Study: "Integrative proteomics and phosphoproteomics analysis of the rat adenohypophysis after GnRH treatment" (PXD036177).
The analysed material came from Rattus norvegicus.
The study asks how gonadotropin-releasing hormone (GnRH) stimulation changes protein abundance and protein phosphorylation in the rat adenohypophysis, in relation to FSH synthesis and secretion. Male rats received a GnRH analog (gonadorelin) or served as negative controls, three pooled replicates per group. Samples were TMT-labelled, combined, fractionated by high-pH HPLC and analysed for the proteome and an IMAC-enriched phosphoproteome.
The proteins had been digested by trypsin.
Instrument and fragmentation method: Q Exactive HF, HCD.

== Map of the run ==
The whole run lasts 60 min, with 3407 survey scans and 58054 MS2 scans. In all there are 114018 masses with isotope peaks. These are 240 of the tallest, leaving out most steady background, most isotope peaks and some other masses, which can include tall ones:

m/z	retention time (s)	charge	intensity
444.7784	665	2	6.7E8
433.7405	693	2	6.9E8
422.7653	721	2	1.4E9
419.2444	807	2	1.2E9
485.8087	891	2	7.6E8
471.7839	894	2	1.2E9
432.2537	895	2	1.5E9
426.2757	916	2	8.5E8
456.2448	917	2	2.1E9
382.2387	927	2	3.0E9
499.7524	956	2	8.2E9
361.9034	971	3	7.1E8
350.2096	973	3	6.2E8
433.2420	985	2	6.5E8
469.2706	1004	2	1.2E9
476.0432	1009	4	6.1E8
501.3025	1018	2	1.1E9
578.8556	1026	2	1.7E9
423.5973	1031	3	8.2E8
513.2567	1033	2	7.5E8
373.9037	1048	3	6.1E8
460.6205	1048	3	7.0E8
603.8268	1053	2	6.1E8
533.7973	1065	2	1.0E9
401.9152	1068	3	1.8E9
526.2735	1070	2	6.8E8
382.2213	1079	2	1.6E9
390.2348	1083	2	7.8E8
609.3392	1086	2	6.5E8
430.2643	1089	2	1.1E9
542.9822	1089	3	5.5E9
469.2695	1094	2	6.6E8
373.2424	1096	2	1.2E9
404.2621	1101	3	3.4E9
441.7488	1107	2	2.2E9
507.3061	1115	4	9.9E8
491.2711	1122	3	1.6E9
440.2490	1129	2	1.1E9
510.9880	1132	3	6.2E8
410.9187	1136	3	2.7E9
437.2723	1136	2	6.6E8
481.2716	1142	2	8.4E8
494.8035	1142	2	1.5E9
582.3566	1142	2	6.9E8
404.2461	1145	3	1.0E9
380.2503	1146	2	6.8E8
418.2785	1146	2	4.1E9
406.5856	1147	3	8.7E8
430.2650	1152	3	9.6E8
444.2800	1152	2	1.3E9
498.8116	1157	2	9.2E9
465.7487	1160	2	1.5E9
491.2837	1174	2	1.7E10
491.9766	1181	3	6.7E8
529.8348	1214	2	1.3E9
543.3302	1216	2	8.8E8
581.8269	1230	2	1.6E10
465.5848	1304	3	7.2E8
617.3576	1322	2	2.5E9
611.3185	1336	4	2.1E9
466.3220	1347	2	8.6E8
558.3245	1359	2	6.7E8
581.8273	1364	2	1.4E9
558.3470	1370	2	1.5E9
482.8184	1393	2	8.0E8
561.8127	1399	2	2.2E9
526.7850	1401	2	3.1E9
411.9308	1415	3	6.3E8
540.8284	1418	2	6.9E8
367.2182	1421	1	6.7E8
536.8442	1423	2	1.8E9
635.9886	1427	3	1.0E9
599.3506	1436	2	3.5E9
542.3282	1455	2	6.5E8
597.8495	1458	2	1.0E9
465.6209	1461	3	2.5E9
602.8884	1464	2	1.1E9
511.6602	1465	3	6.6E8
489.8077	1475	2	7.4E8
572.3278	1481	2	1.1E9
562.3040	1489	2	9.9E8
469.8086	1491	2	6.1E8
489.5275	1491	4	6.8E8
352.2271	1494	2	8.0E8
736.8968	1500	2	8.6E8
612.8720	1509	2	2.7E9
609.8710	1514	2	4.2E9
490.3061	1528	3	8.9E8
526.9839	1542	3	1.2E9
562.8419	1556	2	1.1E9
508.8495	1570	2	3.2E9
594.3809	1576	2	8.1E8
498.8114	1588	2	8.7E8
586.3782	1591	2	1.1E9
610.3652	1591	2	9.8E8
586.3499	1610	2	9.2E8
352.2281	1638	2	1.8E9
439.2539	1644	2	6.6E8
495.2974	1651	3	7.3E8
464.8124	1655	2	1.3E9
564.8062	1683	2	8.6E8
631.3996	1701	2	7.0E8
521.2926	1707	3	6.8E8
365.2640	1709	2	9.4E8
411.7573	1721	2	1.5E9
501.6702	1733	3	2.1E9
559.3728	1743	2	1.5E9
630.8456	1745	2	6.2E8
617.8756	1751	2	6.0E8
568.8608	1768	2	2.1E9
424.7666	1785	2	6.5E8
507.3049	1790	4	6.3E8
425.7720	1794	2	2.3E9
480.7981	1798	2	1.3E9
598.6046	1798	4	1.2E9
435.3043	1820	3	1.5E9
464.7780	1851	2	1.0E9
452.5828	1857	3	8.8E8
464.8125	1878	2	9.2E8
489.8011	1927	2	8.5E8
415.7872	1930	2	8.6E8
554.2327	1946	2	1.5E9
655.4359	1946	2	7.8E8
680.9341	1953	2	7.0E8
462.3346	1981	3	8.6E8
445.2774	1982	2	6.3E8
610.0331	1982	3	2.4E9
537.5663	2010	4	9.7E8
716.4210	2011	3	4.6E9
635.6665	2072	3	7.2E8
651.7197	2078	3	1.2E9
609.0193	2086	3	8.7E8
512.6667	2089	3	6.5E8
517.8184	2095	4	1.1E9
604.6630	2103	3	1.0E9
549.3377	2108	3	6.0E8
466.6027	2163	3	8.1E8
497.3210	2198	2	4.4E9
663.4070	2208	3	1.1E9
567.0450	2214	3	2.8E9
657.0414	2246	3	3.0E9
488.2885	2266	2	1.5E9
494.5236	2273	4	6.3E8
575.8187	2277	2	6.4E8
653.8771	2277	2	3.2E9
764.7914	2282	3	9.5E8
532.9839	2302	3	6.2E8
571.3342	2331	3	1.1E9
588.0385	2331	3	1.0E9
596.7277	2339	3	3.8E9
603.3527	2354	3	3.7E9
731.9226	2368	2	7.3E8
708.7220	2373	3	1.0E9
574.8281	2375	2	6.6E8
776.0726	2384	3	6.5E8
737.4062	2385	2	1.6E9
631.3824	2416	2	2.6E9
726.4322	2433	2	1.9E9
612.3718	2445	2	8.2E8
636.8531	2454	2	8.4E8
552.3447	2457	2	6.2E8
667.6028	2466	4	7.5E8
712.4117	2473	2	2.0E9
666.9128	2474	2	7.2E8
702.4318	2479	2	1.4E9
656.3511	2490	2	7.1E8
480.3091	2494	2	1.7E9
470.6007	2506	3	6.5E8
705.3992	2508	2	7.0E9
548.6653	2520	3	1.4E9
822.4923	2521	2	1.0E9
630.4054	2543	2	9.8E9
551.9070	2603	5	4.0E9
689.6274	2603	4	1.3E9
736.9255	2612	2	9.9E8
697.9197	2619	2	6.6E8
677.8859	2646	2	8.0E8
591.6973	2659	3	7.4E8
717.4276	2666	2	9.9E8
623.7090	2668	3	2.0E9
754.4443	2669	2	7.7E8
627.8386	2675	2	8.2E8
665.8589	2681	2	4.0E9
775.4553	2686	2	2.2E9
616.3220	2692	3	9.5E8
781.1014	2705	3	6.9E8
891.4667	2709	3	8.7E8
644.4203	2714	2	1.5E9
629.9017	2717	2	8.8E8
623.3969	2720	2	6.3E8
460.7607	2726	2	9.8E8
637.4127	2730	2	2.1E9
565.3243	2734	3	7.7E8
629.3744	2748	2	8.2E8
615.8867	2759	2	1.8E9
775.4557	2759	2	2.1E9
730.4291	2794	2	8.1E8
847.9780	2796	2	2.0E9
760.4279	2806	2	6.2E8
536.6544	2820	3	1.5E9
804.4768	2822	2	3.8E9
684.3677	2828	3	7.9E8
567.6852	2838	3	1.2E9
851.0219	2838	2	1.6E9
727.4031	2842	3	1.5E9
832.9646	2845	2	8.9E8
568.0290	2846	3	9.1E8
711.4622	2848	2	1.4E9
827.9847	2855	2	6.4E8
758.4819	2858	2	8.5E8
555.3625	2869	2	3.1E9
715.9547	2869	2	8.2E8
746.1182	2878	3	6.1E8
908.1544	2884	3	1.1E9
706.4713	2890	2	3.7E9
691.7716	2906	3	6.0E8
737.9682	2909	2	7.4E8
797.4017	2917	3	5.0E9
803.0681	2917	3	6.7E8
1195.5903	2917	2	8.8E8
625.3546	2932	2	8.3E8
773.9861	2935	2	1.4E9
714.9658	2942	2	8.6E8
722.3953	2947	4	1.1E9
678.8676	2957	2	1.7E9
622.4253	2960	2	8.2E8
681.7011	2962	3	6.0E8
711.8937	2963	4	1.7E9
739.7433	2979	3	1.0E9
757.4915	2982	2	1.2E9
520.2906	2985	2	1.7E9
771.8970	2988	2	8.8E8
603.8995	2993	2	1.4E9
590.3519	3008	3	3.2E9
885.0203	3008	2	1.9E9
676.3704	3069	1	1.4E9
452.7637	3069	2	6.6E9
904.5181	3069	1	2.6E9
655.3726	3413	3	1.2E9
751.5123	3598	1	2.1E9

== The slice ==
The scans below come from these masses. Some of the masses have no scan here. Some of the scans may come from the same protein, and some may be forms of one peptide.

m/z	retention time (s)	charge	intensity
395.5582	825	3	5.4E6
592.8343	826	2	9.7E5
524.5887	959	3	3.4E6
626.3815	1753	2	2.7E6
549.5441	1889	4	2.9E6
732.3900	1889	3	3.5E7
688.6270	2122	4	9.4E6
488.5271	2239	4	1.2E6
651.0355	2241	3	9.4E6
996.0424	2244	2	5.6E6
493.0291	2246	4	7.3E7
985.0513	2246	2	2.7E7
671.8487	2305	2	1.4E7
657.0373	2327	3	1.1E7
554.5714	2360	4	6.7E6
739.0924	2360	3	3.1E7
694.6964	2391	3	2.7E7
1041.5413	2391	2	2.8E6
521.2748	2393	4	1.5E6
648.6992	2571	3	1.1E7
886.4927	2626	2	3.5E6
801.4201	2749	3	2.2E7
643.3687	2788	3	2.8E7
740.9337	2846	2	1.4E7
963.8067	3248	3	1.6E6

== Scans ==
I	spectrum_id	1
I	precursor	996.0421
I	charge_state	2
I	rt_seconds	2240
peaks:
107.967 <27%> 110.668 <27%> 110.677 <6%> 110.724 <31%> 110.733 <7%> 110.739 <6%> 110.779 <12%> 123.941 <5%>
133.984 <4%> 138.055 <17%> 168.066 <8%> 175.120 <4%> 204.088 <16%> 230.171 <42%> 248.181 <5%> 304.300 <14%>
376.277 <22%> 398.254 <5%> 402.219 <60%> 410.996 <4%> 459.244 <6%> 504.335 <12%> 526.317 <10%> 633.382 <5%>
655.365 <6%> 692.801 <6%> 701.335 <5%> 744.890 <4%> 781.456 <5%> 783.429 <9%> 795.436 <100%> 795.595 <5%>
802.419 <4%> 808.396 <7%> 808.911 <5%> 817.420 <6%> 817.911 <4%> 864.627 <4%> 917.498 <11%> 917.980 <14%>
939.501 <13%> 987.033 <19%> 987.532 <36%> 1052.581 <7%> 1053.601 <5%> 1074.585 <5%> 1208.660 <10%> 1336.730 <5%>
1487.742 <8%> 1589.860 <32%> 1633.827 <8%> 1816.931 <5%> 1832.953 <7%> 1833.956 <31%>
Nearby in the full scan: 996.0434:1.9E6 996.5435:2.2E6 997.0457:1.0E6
Ions assigned: none made
Ranking: unassigned

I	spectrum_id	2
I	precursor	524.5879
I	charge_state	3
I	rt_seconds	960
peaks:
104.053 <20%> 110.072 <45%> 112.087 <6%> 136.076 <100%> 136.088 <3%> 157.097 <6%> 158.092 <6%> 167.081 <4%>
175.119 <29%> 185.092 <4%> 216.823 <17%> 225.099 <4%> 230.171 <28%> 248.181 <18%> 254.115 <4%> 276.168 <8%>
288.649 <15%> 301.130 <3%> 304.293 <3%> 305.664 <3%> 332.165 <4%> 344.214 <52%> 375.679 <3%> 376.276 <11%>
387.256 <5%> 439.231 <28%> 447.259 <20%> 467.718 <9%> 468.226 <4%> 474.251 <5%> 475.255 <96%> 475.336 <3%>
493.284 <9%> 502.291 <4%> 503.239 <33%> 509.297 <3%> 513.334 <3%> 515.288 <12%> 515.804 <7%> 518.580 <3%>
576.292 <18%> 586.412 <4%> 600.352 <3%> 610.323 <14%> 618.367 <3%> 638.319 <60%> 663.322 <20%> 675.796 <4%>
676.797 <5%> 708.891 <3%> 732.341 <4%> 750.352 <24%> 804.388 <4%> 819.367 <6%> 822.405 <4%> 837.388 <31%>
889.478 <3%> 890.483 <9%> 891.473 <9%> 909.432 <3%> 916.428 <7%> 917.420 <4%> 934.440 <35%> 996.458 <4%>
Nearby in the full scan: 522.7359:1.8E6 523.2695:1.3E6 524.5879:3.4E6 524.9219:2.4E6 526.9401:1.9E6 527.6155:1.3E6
Ions assigned:
  175.119 y_1 +R
  276.168 y_2 +T
  439.231 y_3 +Y
  576.292 y_4 +H
  288.649 y_4²⁺
  663.322 y_5 +S
  332.165 y_5²⁺
  750.352 y_6 +S
  375.679 y_6²⁺
  837.388 y_7 +S
  934.440 y_8 +P
  344.214 b_1 +(tmt)-N
  475.255 b_2 +M
  638.319 b_3 +Y
  822.405 b_5 +PS
  909.432 b_6 +S
  996.458 b_7 +S
  158.092 y_1-NH3
  732.341 y_6-H2O
  916.428 y_8-H2O
  917.420 y_8-NH3
  804.388 b_5-H2O
  447.259 a_2
  610.323 a_3
  518.580 parent-H2O³⁺
  157.097 int. PS-CO
  167.081 int. PS-H2O
  185.092 int. PS
  225.099 int. SH
  301.130 int. HY
  104.053 M immonium
  110.072 H immonium
  112.087 R-NH3 immonium
  136.076 Y immonium
  230.171 whole tag
Ranking:
1. (tmt)-NMYPSSSHYTR - confident
From: Protein SGT1 homolog (Sugt1, B0BN85)

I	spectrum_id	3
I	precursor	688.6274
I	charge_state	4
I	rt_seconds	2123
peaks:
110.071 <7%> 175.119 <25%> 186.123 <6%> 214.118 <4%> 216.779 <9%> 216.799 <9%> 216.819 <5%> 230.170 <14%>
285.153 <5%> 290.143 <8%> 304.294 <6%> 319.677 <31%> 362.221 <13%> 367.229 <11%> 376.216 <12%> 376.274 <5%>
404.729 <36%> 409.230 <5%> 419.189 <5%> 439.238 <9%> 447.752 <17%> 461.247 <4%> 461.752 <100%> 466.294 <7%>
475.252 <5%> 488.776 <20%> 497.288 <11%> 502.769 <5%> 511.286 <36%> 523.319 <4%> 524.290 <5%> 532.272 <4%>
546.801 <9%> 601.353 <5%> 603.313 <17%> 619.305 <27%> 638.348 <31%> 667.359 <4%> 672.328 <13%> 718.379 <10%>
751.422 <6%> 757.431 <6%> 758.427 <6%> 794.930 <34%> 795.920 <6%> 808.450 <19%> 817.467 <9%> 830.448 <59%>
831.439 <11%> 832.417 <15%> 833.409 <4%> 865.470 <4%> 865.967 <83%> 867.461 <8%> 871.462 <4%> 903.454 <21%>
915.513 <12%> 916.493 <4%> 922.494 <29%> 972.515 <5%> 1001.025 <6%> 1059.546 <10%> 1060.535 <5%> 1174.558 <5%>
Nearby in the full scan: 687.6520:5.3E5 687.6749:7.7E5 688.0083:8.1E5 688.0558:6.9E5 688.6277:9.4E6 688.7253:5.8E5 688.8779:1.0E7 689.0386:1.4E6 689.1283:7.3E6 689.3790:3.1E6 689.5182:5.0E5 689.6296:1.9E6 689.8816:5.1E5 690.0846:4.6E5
Ions assigned:
  175.119 y_1 +R
  290.143 y_2 +D
  419.189 y_3 +E
  532.272 y_4 +I
  619.305 y_5 +S
  718.379 y_6 +V
  832.417 y_7 +N
  903.454 y_8 +A
  1059.546 y_10 +GV
  1174.558 y_11 +D
  794.930 y_13²⁺ +GK(tmt)
  830.448 y_14²⁺ +A
  865.967 y_15²⁺ +A
  972.515 y_17²⁺ +NV
  1001.025 y_18²⁺ +G
  367.229 b_1 +(tmt)-H
  466.294 b_2 +V
  523.319 b_3 +G
  638.348 b_4 +D
  319.677 b_4²⁺
  751.422 b_5 +L
  376.216 b_5²⁺
  808.450 b_6 +G
  404.729 b_6²⁺
  922.494 b_7 +N
  461.752 b_7²⁺
  511.286 b_8²⁺ +V
  546.801 b_9²⁺ +A
  502.769 b_8-NH3²⁺
  186.123 int. NV-CO
  214.118 int. NV
  285.153 int. LGN
  601.353 int. AGK(tmt)D
  110.071 H immonium
  230.170 whole tag
Ranking:
1. (tmt)-HVGDLGNVAAGK(tmt)DGVANVSIEDR - confident
From: Superoxide dismutase [Cu-Zn] (Sod1, P07632)

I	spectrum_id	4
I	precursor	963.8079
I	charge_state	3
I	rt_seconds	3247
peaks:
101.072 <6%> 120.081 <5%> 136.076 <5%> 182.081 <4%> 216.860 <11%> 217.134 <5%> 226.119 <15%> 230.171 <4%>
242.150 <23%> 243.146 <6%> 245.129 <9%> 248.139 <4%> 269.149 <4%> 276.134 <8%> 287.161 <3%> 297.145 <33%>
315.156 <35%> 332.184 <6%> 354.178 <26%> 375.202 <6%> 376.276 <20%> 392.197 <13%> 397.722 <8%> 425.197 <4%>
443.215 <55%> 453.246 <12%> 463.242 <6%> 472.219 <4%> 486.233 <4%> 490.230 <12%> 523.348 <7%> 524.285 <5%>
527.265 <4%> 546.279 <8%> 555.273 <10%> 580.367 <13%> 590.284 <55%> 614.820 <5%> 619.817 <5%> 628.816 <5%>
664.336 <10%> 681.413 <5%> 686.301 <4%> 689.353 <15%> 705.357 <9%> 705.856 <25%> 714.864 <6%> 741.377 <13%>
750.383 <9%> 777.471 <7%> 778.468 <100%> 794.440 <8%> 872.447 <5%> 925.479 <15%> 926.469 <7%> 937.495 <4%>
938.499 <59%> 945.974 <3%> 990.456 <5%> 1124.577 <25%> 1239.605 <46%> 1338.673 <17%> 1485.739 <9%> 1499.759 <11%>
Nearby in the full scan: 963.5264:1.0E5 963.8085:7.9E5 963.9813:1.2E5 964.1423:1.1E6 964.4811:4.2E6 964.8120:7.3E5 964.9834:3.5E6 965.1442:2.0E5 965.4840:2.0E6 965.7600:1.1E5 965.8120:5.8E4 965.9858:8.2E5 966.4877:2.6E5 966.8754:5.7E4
Ions assigned:
  182.081 y_1 +Y
  705.357 y_6
  794.440 b_5
  397.722 b_5²⁺
  925.479 b_6 +M
  463.242 b_6²⁺
  628.816 b_9²⁺ +PSF
  664.336 b_10²⁺ +A
  714.864 b_11²⁺ +T
  1499.759 b_12 +A
  750.383 b_12²⁺
  872.447 b_14²⁺ +PF
  945.974 b_15²⁺ +F
  546.279 b_8-H2O²⁺
  1239.605 b_9-NH3
  619.817 b_9-H2O²⁺
  705.856 b_11-H2O²⁺
  741.377 b_12-H2O²⁺
  580.367 a_3
  354.178 int. PQQ
  392.197 int. PFF
  453.246 int. PQQV
  524.285 int. PQQVA
  686.301 int. PFFYM
  101.072 Q immonium
  120.081 F immonium
  136.076 Y immonium
  230.171 whole tag
Ranking:
1. (tmt)-IQHADMPSFATAPFFYMPQQVAY - confident
From: Tubulin tyrosine ligase like 12 (Ttll12, D4A1Q9)

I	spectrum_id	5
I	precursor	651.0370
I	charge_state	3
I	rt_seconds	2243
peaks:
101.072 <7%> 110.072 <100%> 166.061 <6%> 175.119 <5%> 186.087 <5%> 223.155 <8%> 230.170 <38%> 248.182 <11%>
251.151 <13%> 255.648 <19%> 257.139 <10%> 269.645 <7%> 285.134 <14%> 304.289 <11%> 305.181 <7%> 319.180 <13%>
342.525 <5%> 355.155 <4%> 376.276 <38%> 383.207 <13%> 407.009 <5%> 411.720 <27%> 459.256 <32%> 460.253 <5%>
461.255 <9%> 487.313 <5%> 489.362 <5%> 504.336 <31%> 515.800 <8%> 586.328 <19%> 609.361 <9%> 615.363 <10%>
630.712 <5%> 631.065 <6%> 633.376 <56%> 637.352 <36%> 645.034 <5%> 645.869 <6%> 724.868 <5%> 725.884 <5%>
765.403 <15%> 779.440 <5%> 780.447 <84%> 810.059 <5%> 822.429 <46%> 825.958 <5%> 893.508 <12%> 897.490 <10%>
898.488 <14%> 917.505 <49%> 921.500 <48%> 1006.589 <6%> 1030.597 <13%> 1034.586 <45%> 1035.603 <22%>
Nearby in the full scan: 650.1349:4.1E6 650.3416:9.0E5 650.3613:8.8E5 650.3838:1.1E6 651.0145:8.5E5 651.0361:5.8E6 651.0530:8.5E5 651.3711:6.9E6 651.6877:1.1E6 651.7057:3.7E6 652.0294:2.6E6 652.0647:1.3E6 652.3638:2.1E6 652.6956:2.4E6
Ions assigned:
  376.276 y_1 +K(tmt)
  504.336 y_2 +Q
  633.376 y_3 +E
  780.447 y_4 +F
  917.505 y_5 +H
  459.256 y_5²⁺
  1030.597 y_6 +I
  515.800 y_6²⁺
  637.352 b_5
  822.429 b_7 +QG
  921.500 b_8 +V
  1034.586 b_9 +I
  586.328 b_10²⁺ +H
  487.313 y_2-NH3
  615.363 y_3-H2O
  609.361 a_5
  893.508 a_8
  1006.589 a_9
  645.034 parent-H2O³⁺
  186.087 int. QG
  223.155 int. IH-CO
  251.151 int. IH
  257.139 int. HF-CO
  285.134 int. HF
  101.072 Q immonium
  110.072 H immonium
  230.170 whole tag
Ranking:
1. (tmt)-GD(-h2o)GPVQGVIHFEQK(tmt) - fairly confident
From: Superoxide dismutase [Cu-Zn] (Sod1, P07632)

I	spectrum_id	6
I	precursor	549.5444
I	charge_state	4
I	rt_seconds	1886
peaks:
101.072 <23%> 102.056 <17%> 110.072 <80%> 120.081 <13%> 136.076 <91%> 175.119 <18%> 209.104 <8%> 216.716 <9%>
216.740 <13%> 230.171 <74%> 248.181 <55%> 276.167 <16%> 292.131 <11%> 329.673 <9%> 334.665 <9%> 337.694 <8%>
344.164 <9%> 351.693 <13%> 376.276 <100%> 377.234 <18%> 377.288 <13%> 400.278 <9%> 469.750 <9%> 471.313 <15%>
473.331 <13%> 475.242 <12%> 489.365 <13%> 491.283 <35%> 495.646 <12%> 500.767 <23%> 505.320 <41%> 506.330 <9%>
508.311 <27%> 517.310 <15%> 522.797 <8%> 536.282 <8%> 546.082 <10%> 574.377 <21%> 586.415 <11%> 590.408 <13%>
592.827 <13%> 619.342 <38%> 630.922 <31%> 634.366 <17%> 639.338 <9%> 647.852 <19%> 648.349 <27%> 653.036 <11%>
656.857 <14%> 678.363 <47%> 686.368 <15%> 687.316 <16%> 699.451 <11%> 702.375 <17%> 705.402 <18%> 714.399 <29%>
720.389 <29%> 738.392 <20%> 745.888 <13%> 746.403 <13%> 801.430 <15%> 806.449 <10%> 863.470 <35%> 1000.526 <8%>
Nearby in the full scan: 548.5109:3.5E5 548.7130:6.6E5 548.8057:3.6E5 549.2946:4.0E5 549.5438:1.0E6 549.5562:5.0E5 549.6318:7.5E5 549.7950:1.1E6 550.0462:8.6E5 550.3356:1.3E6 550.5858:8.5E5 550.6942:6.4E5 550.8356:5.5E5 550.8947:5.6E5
Ions assigned:
  376.276 y_1 +K(tmt)
  505.320 y_2 +E
  634.366 y_3 +E
  705.402 y_4 +A
  806.449 y_5 +T
  863.470 y_6 +G
  1000.526 y_7 +H
  500.767 y_7²⁺
  536.282 y_8²⁺ +A
  592.827 y_9²⁺ +L
  656.857 y_10²⁺ +Q
  738.392 y_11²⁺ +Y
  377.234 b_1 +(tmt)-F
  491.283 b_2 +N
  619.342 b_3 +Q
  720.389 b_4 +T
  745.888 b_11²⁺
  647.852 y_10-H2O²⁺
  648.349 y_10-NH3²⁺
  702.375 b_4-H2O
  209.104 int. AH
  292.131 int. YQ
  101.072 Q immonium
  102.056 E immonium
  110.072 H immonium
  120.081 F immonium
  136.076 Y immonium
  230.171 whole tag
Ranking:
1. (tmt)-FNQTYQLAHGTAEEK(tmt) - confident
From: Tubulin tyrosine ligase like 12 (Ttll12, D4A1Q9)

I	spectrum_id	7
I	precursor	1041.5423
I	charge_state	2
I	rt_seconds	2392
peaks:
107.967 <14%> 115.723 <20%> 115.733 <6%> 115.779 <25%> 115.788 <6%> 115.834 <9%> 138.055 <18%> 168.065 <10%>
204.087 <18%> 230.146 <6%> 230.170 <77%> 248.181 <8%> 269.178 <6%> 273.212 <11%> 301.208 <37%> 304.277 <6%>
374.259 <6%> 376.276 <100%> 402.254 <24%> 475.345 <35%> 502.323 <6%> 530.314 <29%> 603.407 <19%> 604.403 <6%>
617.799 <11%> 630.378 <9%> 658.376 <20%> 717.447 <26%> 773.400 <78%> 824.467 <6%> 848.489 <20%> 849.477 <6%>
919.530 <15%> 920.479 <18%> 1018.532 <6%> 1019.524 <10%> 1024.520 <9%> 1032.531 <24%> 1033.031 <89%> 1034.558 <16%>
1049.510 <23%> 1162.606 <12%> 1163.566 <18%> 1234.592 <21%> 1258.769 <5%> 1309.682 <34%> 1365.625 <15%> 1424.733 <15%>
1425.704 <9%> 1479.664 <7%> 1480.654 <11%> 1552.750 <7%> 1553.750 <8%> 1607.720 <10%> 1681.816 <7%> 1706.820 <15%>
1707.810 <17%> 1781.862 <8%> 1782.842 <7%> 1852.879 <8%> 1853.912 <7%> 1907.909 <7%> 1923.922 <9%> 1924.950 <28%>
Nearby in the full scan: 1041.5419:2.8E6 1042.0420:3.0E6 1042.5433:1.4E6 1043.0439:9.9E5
Ions assigned:
  376.276 y_1 +K(tmt)
  475.345 y_2 +V
  603.407 y_3 +Q
  717.447 y_4 +N
  848.489 y_5 +M
  919.530 y_6 +A
  1162.606 y_8 +EN
  1309.682 y_9 +F
  1552.750 y_11 +QD
  1781.862 y_13 +TQ
  301.208 b_1 +(tmt)-A
  402.254 b_2 +T
  530.314 b_3 +Q
  658.376 b_4 +Q
  773.400 b_5 +D
  920.479 b_6 +F
  1049.510 b_7 +E
  1163.566 b_8 +N
  1234.592 b_9 +A
  1365.625 b_10 +M
  1479.664 b_11 +N
  1607.720 b_12 +Q
  1706.820 b_13 +V
  273.212 a_1
  374.259 a_2
  502.323 a_3
  630.378 a_4
  1032.531 parent-H2O²⁺
  1033.031 parent-NH3²⁺
  230.170 whole tag
  1553.750 y_11 M+1
  1707.810 b_13 M+1
Ranking:
1. (tmt)-ATQQDFENAMNQVK(tmt) - confident
From: Enoyl-CoA delta isomerase 2 (Eci2, Q5XIC0)

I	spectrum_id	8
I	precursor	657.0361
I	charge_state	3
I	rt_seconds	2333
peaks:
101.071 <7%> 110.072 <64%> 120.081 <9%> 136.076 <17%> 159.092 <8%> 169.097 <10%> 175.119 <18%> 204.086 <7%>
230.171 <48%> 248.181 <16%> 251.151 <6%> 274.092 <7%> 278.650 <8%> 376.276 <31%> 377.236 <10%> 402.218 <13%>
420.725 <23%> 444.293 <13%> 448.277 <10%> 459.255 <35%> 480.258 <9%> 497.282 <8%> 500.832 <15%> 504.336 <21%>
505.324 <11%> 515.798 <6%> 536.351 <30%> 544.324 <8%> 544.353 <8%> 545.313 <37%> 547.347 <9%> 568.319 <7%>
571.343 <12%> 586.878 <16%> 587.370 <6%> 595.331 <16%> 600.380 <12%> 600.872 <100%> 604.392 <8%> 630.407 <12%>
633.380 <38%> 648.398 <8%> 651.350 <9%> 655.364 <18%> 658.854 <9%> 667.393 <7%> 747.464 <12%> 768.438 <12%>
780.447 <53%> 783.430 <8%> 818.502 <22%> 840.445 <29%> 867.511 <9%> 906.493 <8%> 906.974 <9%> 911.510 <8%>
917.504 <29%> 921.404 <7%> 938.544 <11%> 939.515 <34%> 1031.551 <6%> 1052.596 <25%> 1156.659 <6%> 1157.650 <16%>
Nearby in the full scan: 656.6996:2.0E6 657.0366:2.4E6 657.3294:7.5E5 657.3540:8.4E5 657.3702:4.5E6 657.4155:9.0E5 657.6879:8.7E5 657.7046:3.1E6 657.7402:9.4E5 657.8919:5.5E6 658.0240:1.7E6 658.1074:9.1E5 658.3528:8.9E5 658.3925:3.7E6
Relative to scan 5, this peptide measures about 18.00 Da heavier. Shared peaks include scan 5's y_1, y_2, y_3, y_4, y_5, y_5²⁺ and y_6²⁺. Moved by the same mass, divided by the ion's charge: that scan's b_5 to 655.364, b_7 to 840.445, b_8 to 939.515, b_9 to 1052.596, b_10²⁺ to 595.331.
Ions assigned:
  376.276 y_1 +K(tmt)
  504.336 y_2 +Q
  633.380 y_3 +E
  780.447 y_4 +F
  917.504 y_5 +H
  459.255 y_5²⁺
  515.798 y_6²⁺ +I
  402.218 b_2 +(tmt)-GD
  655.364 b_5 +GPV
  783.430 b_6 +Q
  840.445 b_7 +G
  939.515 b_8 +V
  1052.596 b_9 +I
  595.331 b_10²⁺ +H
  911.510 a_8
  101.071 Q immonium
  110.072 H immonium
  120.081 F immonium
  230.171 whole tag
Ranking:
1. (tmt)-GDGPVQGVIHFEQK(tmt) - confident
From: Superoxide dismutase [Cu-Zn] (Sod1, P07632)

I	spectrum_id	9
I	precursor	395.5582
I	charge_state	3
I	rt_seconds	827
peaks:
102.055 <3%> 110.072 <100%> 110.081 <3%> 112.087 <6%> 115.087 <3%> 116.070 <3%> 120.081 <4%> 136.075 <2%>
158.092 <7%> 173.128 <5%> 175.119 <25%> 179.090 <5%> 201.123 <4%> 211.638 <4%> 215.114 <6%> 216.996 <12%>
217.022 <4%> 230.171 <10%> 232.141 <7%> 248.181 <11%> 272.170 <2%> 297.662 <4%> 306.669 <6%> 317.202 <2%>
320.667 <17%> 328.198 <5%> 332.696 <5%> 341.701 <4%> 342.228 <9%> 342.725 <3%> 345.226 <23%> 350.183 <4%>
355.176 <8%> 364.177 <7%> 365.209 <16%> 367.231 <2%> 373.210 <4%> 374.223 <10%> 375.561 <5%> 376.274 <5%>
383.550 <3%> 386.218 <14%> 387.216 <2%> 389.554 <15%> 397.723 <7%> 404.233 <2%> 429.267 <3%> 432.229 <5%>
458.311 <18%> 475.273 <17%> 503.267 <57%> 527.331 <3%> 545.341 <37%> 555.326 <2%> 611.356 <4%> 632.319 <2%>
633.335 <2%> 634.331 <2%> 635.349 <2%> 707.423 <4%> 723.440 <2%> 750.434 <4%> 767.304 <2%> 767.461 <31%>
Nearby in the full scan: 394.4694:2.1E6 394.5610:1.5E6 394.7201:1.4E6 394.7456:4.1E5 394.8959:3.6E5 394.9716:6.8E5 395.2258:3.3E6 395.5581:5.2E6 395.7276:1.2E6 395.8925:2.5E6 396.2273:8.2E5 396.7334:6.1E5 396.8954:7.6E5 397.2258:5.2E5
Ions assigned:
  175.119 y_1 +R
  232.141 y_2 +G
  345.226 y_3 +I
  458.311 y_4 +I
  545.341 y_5 +S
  341.701 y_6²⁺ +H
  317.202 b_1 +(tmt)-S
  374.223 b_2 +G
  503.267 b_3 +E
  320.667 b_4²⁺ +H
  364.177 b_5²⁺ +S
  158.092 y_1-NH3
  215.114 y_2-NH3
  328.198 y_3-NH3
  527.331 y_5-H2O
  332.696 y_6-H2O²⁺
  355.176 b_5-H2O²⁺
  475.273 a_3
  389.554 parent-H2O³⁺
  173.128 int. SI-CO
  201.123 int. SI
  102.055 E immonium
  110.072 H immonium
  112.087 R-NH3 immonium
  230.171 whole tag
Ranking:
1. (tmt)-SGEHSIIGR - confident
From: Superoxide dismutase [Cu-Zn] (Sod1, P07632)

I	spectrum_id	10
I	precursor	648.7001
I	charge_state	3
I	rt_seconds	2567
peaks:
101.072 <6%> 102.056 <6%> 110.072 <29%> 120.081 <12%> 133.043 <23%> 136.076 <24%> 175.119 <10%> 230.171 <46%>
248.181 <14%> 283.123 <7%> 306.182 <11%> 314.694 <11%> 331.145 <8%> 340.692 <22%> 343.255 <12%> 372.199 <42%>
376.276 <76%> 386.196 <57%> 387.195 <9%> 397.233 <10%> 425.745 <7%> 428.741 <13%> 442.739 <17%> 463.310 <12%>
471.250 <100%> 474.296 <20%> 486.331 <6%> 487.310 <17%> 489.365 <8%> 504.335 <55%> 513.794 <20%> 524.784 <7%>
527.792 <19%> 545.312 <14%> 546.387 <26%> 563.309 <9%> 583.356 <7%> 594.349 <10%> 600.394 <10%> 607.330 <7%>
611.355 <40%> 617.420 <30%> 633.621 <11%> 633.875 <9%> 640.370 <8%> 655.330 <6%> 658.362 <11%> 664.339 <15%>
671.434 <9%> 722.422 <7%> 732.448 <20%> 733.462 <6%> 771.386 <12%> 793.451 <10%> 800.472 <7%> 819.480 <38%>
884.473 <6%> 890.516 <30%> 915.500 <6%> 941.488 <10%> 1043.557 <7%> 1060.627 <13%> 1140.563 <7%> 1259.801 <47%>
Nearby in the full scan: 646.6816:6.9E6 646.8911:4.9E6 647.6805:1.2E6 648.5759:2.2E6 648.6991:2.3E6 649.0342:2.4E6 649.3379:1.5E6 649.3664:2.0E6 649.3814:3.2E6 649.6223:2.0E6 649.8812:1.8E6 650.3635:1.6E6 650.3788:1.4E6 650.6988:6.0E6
Ions assigned:
  376.276 y_1 +K(tmt)
  504.335 y_2 +Q
  617.420 y_3 +I
  732.448 y_4 +D
  819.480 y_5 +S
  890.516 y_6 +A
  1060.627 y_8 +GL
  343.255 b_1 +(tmt)-I
  474.296 b_2 +M
  611.355 b_3 +H
  306.182 b_3²⁺
  771.386 b_4 +C(cam)
  386.196 b_4²⁺
  884.473 b_5 +L
  442.739 b_5²⁺
  941.488 b_6 +G
  471.250 b_6²⁺
  527.792 b_7²⁺ +L
  563.309 b_8²⁺ +A
  664.339 b_10²⁺ +SD
  487.310 y_2-NH3
  600.394 y_3-NH3
  658.362 y_10-H2O²⁺
  655.330 b_10-H2O²⁺
  583.356 a_3
  331.145 int. C(cam)LG
  101.072 Q immonium
  110.072 H immonium
  133.043 C(cam) immonium
  230.171 whole tag
Ranking:
1. (tmt)-IMHC(cam)LGLASDIQK(tmt) - confident
From: Biliverdin reductase A (Blvra, P46844)

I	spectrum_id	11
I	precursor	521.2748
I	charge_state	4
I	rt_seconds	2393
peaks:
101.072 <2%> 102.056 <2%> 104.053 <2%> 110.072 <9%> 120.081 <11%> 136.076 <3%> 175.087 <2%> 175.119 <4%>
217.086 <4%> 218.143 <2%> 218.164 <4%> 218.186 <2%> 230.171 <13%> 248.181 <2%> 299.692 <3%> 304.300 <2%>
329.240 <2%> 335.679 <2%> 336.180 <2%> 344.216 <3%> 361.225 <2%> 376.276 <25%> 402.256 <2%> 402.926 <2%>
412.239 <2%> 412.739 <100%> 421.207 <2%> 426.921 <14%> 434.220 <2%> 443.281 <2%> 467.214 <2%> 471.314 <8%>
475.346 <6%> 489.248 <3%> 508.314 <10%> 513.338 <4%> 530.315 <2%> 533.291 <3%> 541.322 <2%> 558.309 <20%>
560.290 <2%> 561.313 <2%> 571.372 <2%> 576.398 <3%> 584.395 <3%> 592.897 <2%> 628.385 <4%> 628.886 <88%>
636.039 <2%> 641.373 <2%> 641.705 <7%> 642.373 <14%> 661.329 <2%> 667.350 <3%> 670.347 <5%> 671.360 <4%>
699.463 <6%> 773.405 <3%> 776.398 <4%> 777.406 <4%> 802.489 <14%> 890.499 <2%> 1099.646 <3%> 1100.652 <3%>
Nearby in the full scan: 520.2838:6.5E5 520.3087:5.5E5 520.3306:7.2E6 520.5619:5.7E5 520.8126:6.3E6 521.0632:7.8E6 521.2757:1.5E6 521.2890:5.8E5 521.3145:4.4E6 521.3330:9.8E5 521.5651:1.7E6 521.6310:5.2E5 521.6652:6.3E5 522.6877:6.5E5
The same neutral mass as scan 7, in a different charge state and at about the same time. The peaks in common include scan 7's b_2, b_3, b_5, y_1 and y_2.
Ions assigned:
  376.276 y_1 +K(tmt)
  475.346 y_2 +V
  402.256 b_2 +(tmt)-AT
  530.315 b_3 +Q
  773.405 b_5 +QD
  101.072 Q immonium
  102.056 E immonium
  104.053 M immonium
  120.081 F immonium
  230.171 whole tag
Ranking:
1. (tmt)-ATQQDFENAMNQVK(tmt) - fairly confident
From: Enoyl-CoA delta isomerase 2 (Eci2, Q5XIC0)
Further peaks fit a co-eluting peptide: (tmt)-VNDAFLHVMQR (3+), giving y_1 175.119, y_3 434.220, b_2 443.281, y_4 533.291, b_3 558.309, y_5 670.347

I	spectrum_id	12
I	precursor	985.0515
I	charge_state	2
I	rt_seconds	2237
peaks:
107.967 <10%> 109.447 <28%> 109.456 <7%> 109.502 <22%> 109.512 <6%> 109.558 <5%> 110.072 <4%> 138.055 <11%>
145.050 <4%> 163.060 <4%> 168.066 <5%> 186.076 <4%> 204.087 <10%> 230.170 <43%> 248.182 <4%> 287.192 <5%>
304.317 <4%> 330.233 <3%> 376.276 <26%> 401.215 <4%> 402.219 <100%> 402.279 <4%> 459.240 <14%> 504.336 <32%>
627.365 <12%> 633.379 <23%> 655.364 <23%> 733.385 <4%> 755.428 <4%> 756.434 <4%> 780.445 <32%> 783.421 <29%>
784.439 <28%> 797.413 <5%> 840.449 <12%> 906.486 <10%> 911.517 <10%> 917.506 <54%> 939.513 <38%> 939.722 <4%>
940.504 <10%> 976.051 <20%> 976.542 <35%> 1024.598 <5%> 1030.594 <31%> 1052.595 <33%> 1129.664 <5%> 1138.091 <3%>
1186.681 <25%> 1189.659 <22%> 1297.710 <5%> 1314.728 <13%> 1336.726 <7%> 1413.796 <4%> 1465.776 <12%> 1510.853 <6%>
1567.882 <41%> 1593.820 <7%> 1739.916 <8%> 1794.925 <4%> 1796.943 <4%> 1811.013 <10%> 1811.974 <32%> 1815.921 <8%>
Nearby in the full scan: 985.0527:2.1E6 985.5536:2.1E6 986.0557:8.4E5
Same neutral mass as scan 8, in a different charge state, but 2 min earlier. The peaks in common include scan 8's b_7, b_8, b_9, y_1, y_2, y_3, y_4 and y_5.
Ions assigned:
  376.276 y_1 +K(tmt)
  504.336 y_2 +Q
  633.379 y_3 +E
  780.445 y_4 +F
  917.506 y_5 +H
  1030.594 y_6 +I
  1129.664 y_7 +V
  1186.681 y_8 +G
  1314.728 y_9 +Q
  1413.796 y_10 +V
  1510.853 y_11 +P
  1567.882 y_12 +G
  784.439 y_12²⁺
  287.192 b_1 +(tmt)-G
  402.219 b_2 +D
  459.240 b_3 +G
  655.364 b_5 +PV
  783.421 b_6 +Q
  840.449 b_7 +G
  939.513 b_8 +V
  1052.595 b_9 +I
  1189.659 b_10 +H
  1336.726 b_11 +F
  1465.776 b_12 +E
  733.385 b_12²⁺
  1593.820 b_13 +Q
  797.413 b_13²⁺
  1297.710 y_9-NH3
  627.365 a_5
  755.428 a_6
  911.517 a_8
  1024.598 a_9
  976.051 parent-H2O²⁺
  976.542 parent-NH3²⁺
  110.072 H immonium
  230.170 whole tag
Ranking:
1. (tmt)-GDGPVQGVIHFEQK(tmt) - confident
From: Superoxide dismutase [Cu-Zn] (Sod1, P07632)

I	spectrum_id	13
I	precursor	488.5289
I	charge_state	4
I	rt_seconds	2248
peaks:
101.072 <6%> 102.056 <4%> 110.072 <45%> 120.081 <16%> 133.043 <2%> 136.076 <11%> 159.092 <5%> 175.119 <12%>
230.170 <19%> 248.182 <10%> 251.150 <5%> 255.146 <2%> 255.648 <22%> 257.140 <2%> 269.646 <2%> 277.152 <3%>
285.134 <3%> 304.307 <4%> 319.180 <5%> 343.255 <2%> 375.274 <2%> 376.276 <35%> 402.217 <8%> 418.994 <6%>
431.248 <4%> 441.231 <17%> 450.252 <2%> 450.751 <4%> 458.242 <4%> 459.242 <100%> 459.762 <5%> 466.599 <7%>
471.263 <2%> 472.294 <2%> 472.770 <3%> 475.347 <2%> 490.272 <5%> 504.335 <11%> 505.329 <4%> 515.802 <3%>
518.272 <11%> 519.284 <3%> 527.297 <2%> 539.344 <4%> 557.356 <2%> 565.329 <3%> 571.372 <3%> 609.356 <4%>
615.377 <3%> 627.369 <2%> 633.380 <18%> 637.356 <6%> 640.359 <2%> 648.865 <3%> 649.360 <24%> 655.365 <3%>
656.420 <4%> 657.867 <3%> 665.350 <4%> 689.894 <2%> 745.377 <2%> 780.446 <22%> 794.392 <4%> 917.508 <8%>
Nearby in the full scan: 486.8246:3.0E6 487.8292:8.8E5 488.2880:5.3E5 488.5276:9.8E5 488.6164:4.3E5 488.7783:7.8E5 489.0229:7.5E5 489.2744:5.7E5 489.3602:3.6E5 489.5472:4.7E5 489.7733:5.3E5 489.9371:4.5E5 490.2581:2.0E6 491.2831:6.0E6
Same neutral mass and time as scan 5, whose b_5, y_2, y_3, y_4, y_5 and y_6²⁺ are here too. So it is probably the same peptide, though this scan can't settle it alone.
Ions assigned: none made
Ranking: no reliable match

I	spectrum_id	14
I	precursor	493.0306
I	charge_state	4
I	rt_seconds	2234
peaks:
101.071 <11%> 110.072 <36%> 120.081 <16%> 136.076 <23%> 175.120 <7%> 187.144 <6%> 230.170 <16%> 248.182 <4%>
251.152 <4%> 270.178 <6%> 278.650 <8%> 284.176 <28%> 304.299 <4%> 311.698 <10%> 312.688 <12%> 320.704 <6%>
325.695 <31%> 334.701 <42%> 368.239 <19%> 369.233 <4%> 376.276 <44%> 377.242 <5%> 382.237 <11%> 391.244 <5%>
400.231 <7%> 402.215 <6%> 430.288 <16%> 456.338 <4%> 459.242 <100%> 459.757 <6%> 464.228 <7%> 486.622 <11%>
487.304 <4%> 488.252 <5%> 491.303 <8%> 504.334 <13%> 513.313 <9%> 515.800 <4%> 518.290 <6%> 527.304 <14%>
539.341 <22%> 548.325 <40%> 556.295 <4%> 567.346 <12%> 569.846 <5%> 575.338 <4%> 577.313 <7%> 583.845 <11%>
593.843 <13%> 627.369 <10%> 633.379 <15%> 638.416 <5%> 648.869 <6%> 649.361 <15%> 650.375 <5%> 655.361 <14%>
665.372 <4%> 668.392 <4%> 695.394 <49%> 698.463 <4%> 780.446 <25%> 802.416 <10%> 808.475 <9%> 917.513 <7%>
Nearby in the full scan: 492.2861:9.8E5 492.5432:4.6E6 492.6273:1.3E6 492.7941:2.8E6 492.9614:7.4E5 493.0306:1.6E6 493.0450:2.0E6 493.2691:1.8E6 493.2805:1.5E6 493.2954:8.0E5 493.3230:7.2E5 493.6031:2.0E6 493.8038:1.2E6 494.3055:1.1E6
Same neutral mass as scan 12, at another charge and at about the same time. The peaks in common include scan 12's b_2, b_3, b_5, y_1, y_2, y_3, y_4 and y_5.
Ions assigned:
  376.276 y_1 +K(tmt)
  504.334 y_2 +Q
  633.379 y_3 +E
  780.446 y_4 +F
  917.513 y_5 +H
  515.800 y_6²⁺ +I
  593.843 y_8²⁺ +GV
  402.215 b_2 +(tmt)-GD
  459.242 b_3 +G
  556.295 b_4 +P
  655.361 b_5 +V
  487.304 y_2-NH3
  648.869 y_9-H2O²⁺
  649.361 y_9-NH3²⁺
  627.369 a_5
  101.071 Q immonium
  110.072 H immonium
  120.081 F immonium
  230.170 whole tag
Ranking:
1. (tmt)-GDGPVQGVIHFEQK(tmt) - confident
From: Superoxide dismutase [Cu-Zn] (Sod1, P07632)
Further peaks fit a co-eluting peptide: (tmt)-SIHTLFGDK(tmt) (3+), giving b_2 430.288, y_2 491.303, y_3 548.325, b_3 567.346, b_4 668.392, y_4 695.394, y_5 808.475

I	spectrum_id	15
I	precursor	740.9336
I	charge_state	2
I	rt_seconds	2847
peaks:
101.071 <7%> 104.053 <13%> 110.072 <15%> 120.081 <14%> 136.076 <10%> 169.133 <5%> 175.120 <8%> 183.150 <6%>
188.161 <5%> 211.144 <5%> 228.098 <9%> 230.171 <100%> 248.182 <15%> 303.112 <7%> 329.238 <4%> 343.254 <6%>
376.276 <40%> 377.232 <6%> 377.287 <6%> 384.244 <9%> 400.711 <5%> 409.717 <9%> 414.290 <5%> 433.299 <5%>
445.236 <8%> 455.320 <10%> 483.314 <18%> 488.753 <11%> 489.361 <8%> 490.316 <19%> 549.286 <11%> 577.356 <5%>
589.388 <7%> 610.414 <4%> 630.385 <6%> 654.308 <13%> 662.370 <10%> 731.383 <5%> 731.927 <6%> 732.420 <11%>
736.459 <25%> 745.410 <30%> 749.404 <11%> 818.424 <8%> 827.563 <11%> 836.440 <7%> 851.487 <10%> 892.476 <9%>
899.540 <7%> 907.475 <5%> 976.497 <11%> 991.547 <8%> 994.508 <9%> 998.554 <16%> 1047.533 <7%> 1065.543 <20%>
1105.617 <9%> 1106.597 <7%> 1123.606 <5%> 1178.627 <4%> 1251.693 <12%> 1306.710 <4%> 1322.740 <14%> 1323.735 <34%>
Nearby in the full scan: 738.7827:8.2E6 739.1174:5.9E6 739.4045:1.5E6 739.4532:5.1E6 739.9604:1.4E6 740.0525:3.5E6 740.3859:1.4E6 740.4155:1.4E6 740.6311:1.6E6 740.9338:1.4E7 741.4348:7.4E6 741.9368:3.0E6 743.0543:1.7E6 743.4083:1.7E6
Ions assigned:
  376.276 y_1 +K(tmt)
  490.316 y_2 +N
  589.388 y_3 +V
  736.459 y_4 +F
  851.487 y_5 +D
  998.554 y_6 +F
  384.244 b_2 +(tmt)-PG
  483.314 b_3 +V
  630.385 b_4 +F
  745.410 b_5 +D
  892.476 b_6 +F
  991.547 b_7 +V
  455.320 a_3
  731.927 parent-H2O²⁺
  732.420 parent-NH3²⁺
  120.081 F immonium
  230.171 whole tag
Ranking:
1. (tmt)-PGVFDFVNK(tmt) - confident
From: Enoyl-CoA delta isomerase 2 (Eci2, Q5XIC0)

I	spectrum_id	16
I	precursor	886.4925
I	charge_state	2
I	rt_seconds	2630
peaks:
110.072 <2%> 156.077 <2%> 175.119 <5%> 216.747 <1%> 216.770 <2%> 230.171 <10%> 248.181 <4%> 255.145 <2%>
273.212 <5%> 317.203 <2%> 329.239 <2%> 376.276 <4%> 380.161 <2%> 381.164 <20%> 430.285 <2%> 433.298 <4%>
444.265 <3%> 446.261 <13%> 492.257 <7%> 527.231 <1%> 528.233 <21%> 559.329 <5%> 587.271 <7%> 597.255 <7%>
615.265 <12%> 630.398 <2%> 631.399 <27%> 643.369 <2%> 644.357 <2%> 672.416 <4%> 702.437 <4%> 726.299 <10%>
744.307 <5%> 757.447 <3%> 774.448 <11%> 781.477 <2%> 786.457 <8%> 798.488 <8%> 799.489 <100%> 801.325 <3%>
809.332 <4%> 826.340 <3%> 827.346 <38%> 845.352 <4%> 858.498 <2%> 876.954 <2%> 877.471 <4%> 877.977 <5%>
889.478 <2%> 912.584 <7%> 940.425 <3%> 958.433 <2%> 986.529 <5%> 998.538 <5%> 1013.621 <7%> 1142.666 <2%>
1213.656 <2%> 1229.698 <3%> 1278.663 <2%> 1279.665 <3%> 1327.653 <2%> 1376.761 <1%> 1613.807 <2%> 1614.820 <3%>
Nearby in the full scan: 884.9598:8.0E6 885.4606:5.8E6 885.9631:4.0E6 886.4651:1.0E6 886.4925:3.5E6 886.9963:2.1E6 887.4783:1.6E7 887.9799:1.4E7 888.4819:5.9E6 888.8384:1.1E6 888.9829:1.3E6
Ions assigned:
  175.119 y_1 +R
  774.448 y_7
  889.478 y_8 +N(deam)
  986.529 y_9 +P
  1213.656 y_11 +LN
  317.203 b_1 +(tmt)-S
  430.285 b_2 +L
  559.329 b_3 +E
  672.416 b_4 +L
  786.457 b_5 +N
  998.538 b_7 +PN(deam)
  877.977 parent-NH3²⁺
  230.171 whole tag
Ranking:
1. (tmt)-SLELNPN(deam)NSTALLR - fairly confident
From: Protein SGT1 homolog (Sugt1, B0BN85)

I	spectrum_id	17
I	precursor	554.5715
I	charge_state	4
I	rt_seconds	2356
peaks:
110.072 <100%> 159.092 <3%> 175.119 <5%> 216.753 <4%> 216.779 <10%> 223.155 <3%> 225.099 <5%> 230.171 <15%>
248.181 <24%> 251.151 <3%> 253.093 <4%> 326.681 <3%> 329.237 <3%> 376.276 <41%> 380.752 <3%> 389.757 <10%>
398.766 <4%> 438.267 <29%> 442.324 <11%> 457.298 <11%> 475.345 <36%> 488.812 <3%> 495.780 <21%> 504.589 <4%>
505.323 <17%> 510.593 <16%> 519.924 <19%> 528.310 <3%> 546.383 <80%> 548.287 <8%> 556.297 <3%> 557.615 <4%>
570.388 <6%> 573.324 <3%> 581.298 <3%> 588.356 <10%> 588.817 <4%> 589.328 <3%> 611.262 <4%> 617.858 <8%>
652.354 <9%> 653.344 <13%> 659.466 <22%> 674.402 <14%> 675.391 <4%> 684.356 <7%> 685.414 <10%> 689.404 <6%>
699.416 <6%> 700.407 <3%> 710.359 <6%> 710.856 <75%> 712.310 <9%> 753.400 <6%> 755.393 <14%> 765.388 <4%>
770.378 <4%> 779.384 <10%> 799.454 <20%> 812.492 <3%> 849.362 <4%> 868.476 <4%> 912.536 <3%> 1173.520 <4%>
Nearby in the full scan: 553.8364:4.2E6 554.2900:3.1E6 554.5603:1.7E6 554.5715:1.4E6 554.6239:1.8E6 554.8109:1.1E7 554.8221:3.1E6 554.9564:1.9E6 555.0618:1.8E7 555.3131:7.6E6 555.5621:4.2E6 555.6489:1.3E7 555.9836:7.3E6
Ions assigned:
  376.276 y_1 +K(tmt)
  505.323 y_2 +E
  488.812 y_4²⁺ +NK(tmt)
  617.858 y_6²⁺ +EE
  674.402 y_7²⁺ +L
  556.297 b_2 +(tmt)-YY
  684.356 b_3 +Q
  755.393 b_4 +A
  868.476 b_5 +I
  528.310 a_2
  230.171 whole tag
Ranking:
1. (tmt)-YYQAILEENK(tmt)EK(tmt) - fairly confident
From: Tubulin tyrosine ligase like 12 (Ttll12, D4A1Q9)

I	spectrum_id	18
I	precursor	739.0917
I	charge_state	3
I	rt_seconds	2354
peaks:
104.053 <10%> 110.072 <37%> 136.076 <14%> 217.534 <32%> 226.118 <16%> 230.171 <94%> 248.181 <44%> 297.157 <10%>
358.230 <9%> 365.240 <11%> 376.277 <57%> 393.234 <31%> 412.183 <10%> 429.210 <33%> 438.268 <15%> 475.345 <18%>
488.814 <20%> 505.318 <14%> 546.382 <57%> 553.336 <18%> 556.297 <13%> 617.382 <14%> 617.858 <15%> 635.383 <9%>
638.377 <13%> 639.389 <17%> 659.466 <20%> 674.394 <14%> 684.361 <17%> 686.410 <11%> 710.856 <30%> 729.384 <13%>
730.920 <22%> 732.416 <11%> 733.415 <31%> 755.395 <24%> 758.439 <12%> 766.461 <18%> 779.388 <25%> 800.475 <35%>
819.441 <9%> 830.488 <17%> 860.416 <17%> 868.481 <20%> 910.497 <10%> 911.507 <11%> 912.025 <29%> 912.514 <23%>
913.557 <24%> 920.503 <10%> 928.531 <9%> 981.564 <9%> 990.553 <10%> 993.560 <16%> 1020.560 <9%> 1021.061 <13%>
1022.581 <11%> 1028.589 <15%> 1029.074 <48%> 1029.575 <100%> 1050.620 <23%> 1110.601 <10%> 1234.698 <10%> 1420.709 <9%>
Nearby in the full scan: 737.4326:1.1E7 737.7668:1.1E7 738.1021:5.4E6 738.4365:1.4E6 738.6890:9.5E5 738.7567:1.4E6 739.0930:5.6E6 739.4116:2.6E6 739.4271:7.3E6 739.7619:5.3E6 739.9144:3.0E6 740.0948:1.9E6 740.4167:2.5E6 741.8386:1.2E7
Same neutral mass as scan 17, in a different charge state and at about the same time. The peaks in common include that scan's b_3, b_4, b_5, y_1, y_2, y_4²⁺, y_6²⁺ and y_7²⁺.
Ions assigned:
  376.277 y_1 +K(tmt)
  505.318 y_2 +E
  488.814 y_4²⁺ +NK(tmt)
  553.336 y_5²⁺ +E
  1234.698 y_6 +E
  617.858 y_6²⁺
  674.394 y_7²⁺ +L
  766.461 y_9²⁺ +AI
  830.488 y_10²⁺ +Q
  912.025 y_11²⁺ +Y
  393.234 b_1 +(tmt)-Y
  556.297 b_2 +Y
  684.361 b_3 +Q
  755.395 b_4 +A
  868.481 b_5 +I
  981.564 b_6 +L
  1110.601 b_7 +E
  920.503 b_11²⁺
  911.507 b_11-H2O²⁺
  365.240 a_1
  733.415 parent-NH3³⁺
  136.076 Y immonium
  230.171 whole tag
Ranking:
1. (tmt)-YYQAILEENK(tmt)EK(tmt) - confident
From: Tubulin tyrosine ligase like 12 (Ttll12, D4A1Q9)

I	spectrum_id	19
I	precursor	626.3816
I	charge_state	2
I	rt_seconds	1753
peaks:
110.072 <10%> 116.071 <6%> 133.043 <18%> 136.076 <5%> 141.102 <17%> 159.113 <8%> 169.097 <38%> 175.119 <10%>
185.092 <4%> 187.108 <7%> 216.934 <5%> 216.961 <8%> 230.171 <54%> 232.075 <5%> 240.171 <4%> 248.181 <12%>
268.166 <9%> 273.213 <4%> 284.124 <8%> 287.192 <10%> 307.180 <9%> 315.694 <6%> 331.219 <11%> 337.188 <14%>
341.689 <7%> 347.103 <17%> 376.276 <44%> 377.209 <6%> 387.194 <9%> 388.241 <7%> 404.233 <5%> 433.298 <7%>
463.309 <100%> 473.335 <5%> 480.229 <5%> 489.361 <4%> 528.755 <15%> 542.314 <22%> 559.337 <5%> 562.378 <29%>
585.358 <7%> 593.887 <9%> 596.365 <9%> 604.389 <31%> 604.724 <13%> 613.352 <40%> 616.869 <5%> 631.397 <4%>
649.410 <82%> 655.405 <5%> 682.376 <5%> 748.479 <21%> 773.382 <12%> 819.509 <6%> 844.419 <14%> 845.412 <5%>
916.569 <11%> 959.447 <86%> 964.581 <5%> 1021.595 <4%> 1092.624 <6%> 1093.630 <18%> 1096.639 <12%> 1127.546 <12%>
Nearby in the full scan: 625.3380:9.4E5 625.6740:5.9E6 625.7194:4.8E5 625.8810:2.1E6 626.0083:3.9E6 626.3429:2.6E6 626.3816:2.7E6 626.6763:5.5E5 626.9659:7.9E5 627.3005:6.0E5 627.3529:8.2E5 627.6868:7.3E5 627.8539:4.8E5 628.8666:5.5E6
Ions assigned:
  376.276 y_1 +K(tmt)
  433.298 y_2 +G
  596.365 y_3 +Y
  287.192 b_1 +(tmt)-G
  542.314 b_4 +PAS
  655.405 b_5 +I
  136.076 Y immonium
  230.171 whole tag
Ranking:
1. (tmt)-GPASIYGK(tmt) with an M+1 precursor - leaning
From: SNF2 histone linker PHD RING helicase (Shprh, A0A8I6A1C4), if the peptide is right

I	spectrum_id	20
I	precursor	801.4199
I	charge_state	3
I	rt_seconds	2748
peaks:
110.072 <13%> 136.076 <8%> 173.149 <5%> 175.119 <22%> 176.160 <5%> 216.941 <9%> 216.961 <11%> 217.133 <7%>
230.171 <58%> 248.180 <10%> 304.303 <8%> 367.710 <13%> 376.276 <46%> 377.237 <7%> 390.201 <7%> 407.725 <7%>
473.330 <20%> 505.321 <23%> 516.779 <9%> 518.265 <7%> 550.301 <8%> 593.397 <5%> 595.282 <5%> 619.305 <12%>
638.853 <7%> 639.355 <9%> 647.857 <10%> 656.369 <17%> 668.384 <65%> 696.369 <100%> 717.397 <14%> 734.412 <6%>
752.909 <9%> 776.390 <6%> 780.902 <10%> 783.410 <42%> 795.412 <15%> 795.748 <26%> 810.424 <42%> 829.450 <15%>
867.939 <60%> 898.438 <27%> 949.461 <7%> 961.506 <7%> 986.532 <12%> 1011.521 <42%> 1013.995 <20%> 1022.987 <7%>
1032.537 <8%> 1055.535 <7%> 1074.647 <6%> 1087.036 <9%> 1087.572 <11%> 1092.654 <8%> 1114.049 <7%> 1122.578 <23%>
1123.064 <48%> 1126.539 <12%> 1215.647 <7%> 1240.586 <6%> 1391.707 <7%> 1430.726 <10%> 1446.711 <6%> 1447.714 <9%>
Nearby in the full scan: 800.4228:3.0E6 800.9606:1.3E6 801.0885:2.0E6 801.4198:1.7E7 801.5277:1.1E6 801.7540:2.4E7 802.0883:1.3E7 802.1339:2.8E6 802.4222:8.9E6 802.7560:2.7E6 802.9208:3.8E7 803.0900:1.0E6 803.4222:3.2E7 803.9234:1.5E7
Ions assigned:
  376.276 y_1 +K(tmt)
  505.321 y_2 +E
  668.384 y_3 +Y
  783.410 y_4 +D
  898.438 y_5 +D
  1011.521 y_6 +L
  1126.539 y_7 +D
  1240.586 y_8 +N
  377.237 b_1 +(tmt)-F
  734.412 b_4 +SNR
  367.710 b_4²⁺
  638.853 b_9²⁺
  1391.707 b_10 +D
  696.369 b_10²⁺
  752.909 b_11²⁺ +L
  810.424 b_12²⁺ +D
  867.939 b_13²⁺ +D
  949.461 b_14²⁺ +Y
  1013.995 b_15²⁺ +E
  717.397 b_4-NH3
  407.725 b_5-NH3²⁺
  961.506 b_6-NH3
  1032.537 b_7-NH3
  516.779 b_7-NH3²⁺
  795.412 parent-H2O³⁺
  795.748 parent-NH3³⁺
  136.076 Y immonium
  230.171 whole tag
  639.355 b_9²⁺ M+1
Ranking:
1. (tmt)-FSNRPFALNDLDDYEK(tmt) - confident
From: Tubulin tyrosine ligase like 12 (Ttll12, D4A1Q9)

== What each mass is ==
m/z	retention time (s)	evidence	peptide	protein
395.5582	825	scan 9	(tmt)-SGEHSIIGR	Sod1
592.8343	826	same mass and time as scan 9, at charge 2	(tmt)-SGEHSIIGR	Sod1
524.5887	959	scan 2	(tmt)-NMYPSSSHYTR	Sugt1
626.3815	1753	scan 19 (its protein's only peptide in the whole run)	(tmt)-GPASIYGK(tmt) with an M+1 precursor (uncertain)	Shprh, if the peptide is right (rests on one peptide)
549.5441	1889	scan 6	(tmt)-FNQTYQLAHGTAEEK(tmt)	Ttll12
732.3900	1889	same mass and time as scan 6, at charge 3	(tmt)-FNQTYQLAHGTAEEK(tmt)	Ttll12
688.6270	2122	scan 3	(tmt)-HVGDLGNVAAGK(tmt)DGVANVSIEDR	Sod1
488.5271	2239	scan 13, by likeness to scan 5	(tmt)-GD(-h2o)GPVQGVIHFEQK(tmt)	Sod1
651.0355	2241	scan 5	(tmt)-GD(-h2o)GPVQGVIHFEQK(tmt)	Sod1
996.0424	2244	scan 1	not assigned	-
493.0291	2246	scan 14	(tmt)-GDGPVQGVIHFEQK(tmt)	Sod1
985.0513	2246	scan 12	(tmt)-GDGPVQGVIHFEQK(tmt)	Sod1
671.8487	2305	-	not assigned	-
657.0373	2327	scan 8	(tmt)-GDGPVQGVIHFEQK(tmt)	Sod1
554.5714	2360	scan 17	(tmt)-YYQAILEENK(tmt)EK(tmt)	Ttll12
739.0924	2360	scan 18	(tmt)-YYQAILEENK(tmt)EK(tmt)	Ttll12
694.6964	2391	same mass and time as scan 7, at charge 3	(tmt)-ATQQDFENAMNQVK(tmt)	Eci2
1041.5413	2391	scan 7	(tmt)-ATQQDFENAMNQVK(tmt)	Eci2
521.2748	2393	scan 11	(tmt)-ATQQDFENAMNQVK(tmt)	Eci2
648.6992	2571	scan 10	(tmt)-IMHC(cam)LGLASDIQK(tmt)	Blvra
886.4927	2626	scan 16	(tmt)-SLELNPN(deam)NSTALLR	Sugt1
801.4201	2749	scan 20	(tmt)-FSNRPFALNDLDDYEK(tmt)	Ttll12
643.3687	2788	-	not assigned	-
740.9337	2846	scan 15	(tmt)-PGVFDFVNK(tmt)	Eci2
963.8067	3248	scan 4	(tmt)-IQHADMPSFATAPFFYMPQQVAY	Ttll12

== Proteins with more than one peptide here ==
- Scans 2 and 16: 2 peptides of Protein SGT1 homolog (Sugt1, B0BN85). These scans cover residues 71-84 and 246-256 of its 336 residues.
- Scans 3, 5, 8, 9, 12 and 14: 3 peptides of Superoxide dismutase [Cu-Zn] (Sod1, P07632). These scans cover residues 11-24, 81-103 and 108-116 of its 154 residues.
- Scans 4, 6, 17, 18 and 20: 4 peptides of Tubulin tyrosine ligase like 12 (Ttll12, D4A1Q9). These scans cover residues 217-231, 245-267, 322-333 and 539-554 of its 688 residues.
- Scans 7, 11 and 15: 2 peptides of Enoyl-CoA delta isomerase 2 (Eci2, Q5XIC0). These scans cover residues 36-49 and 80-88 of its 391 residues.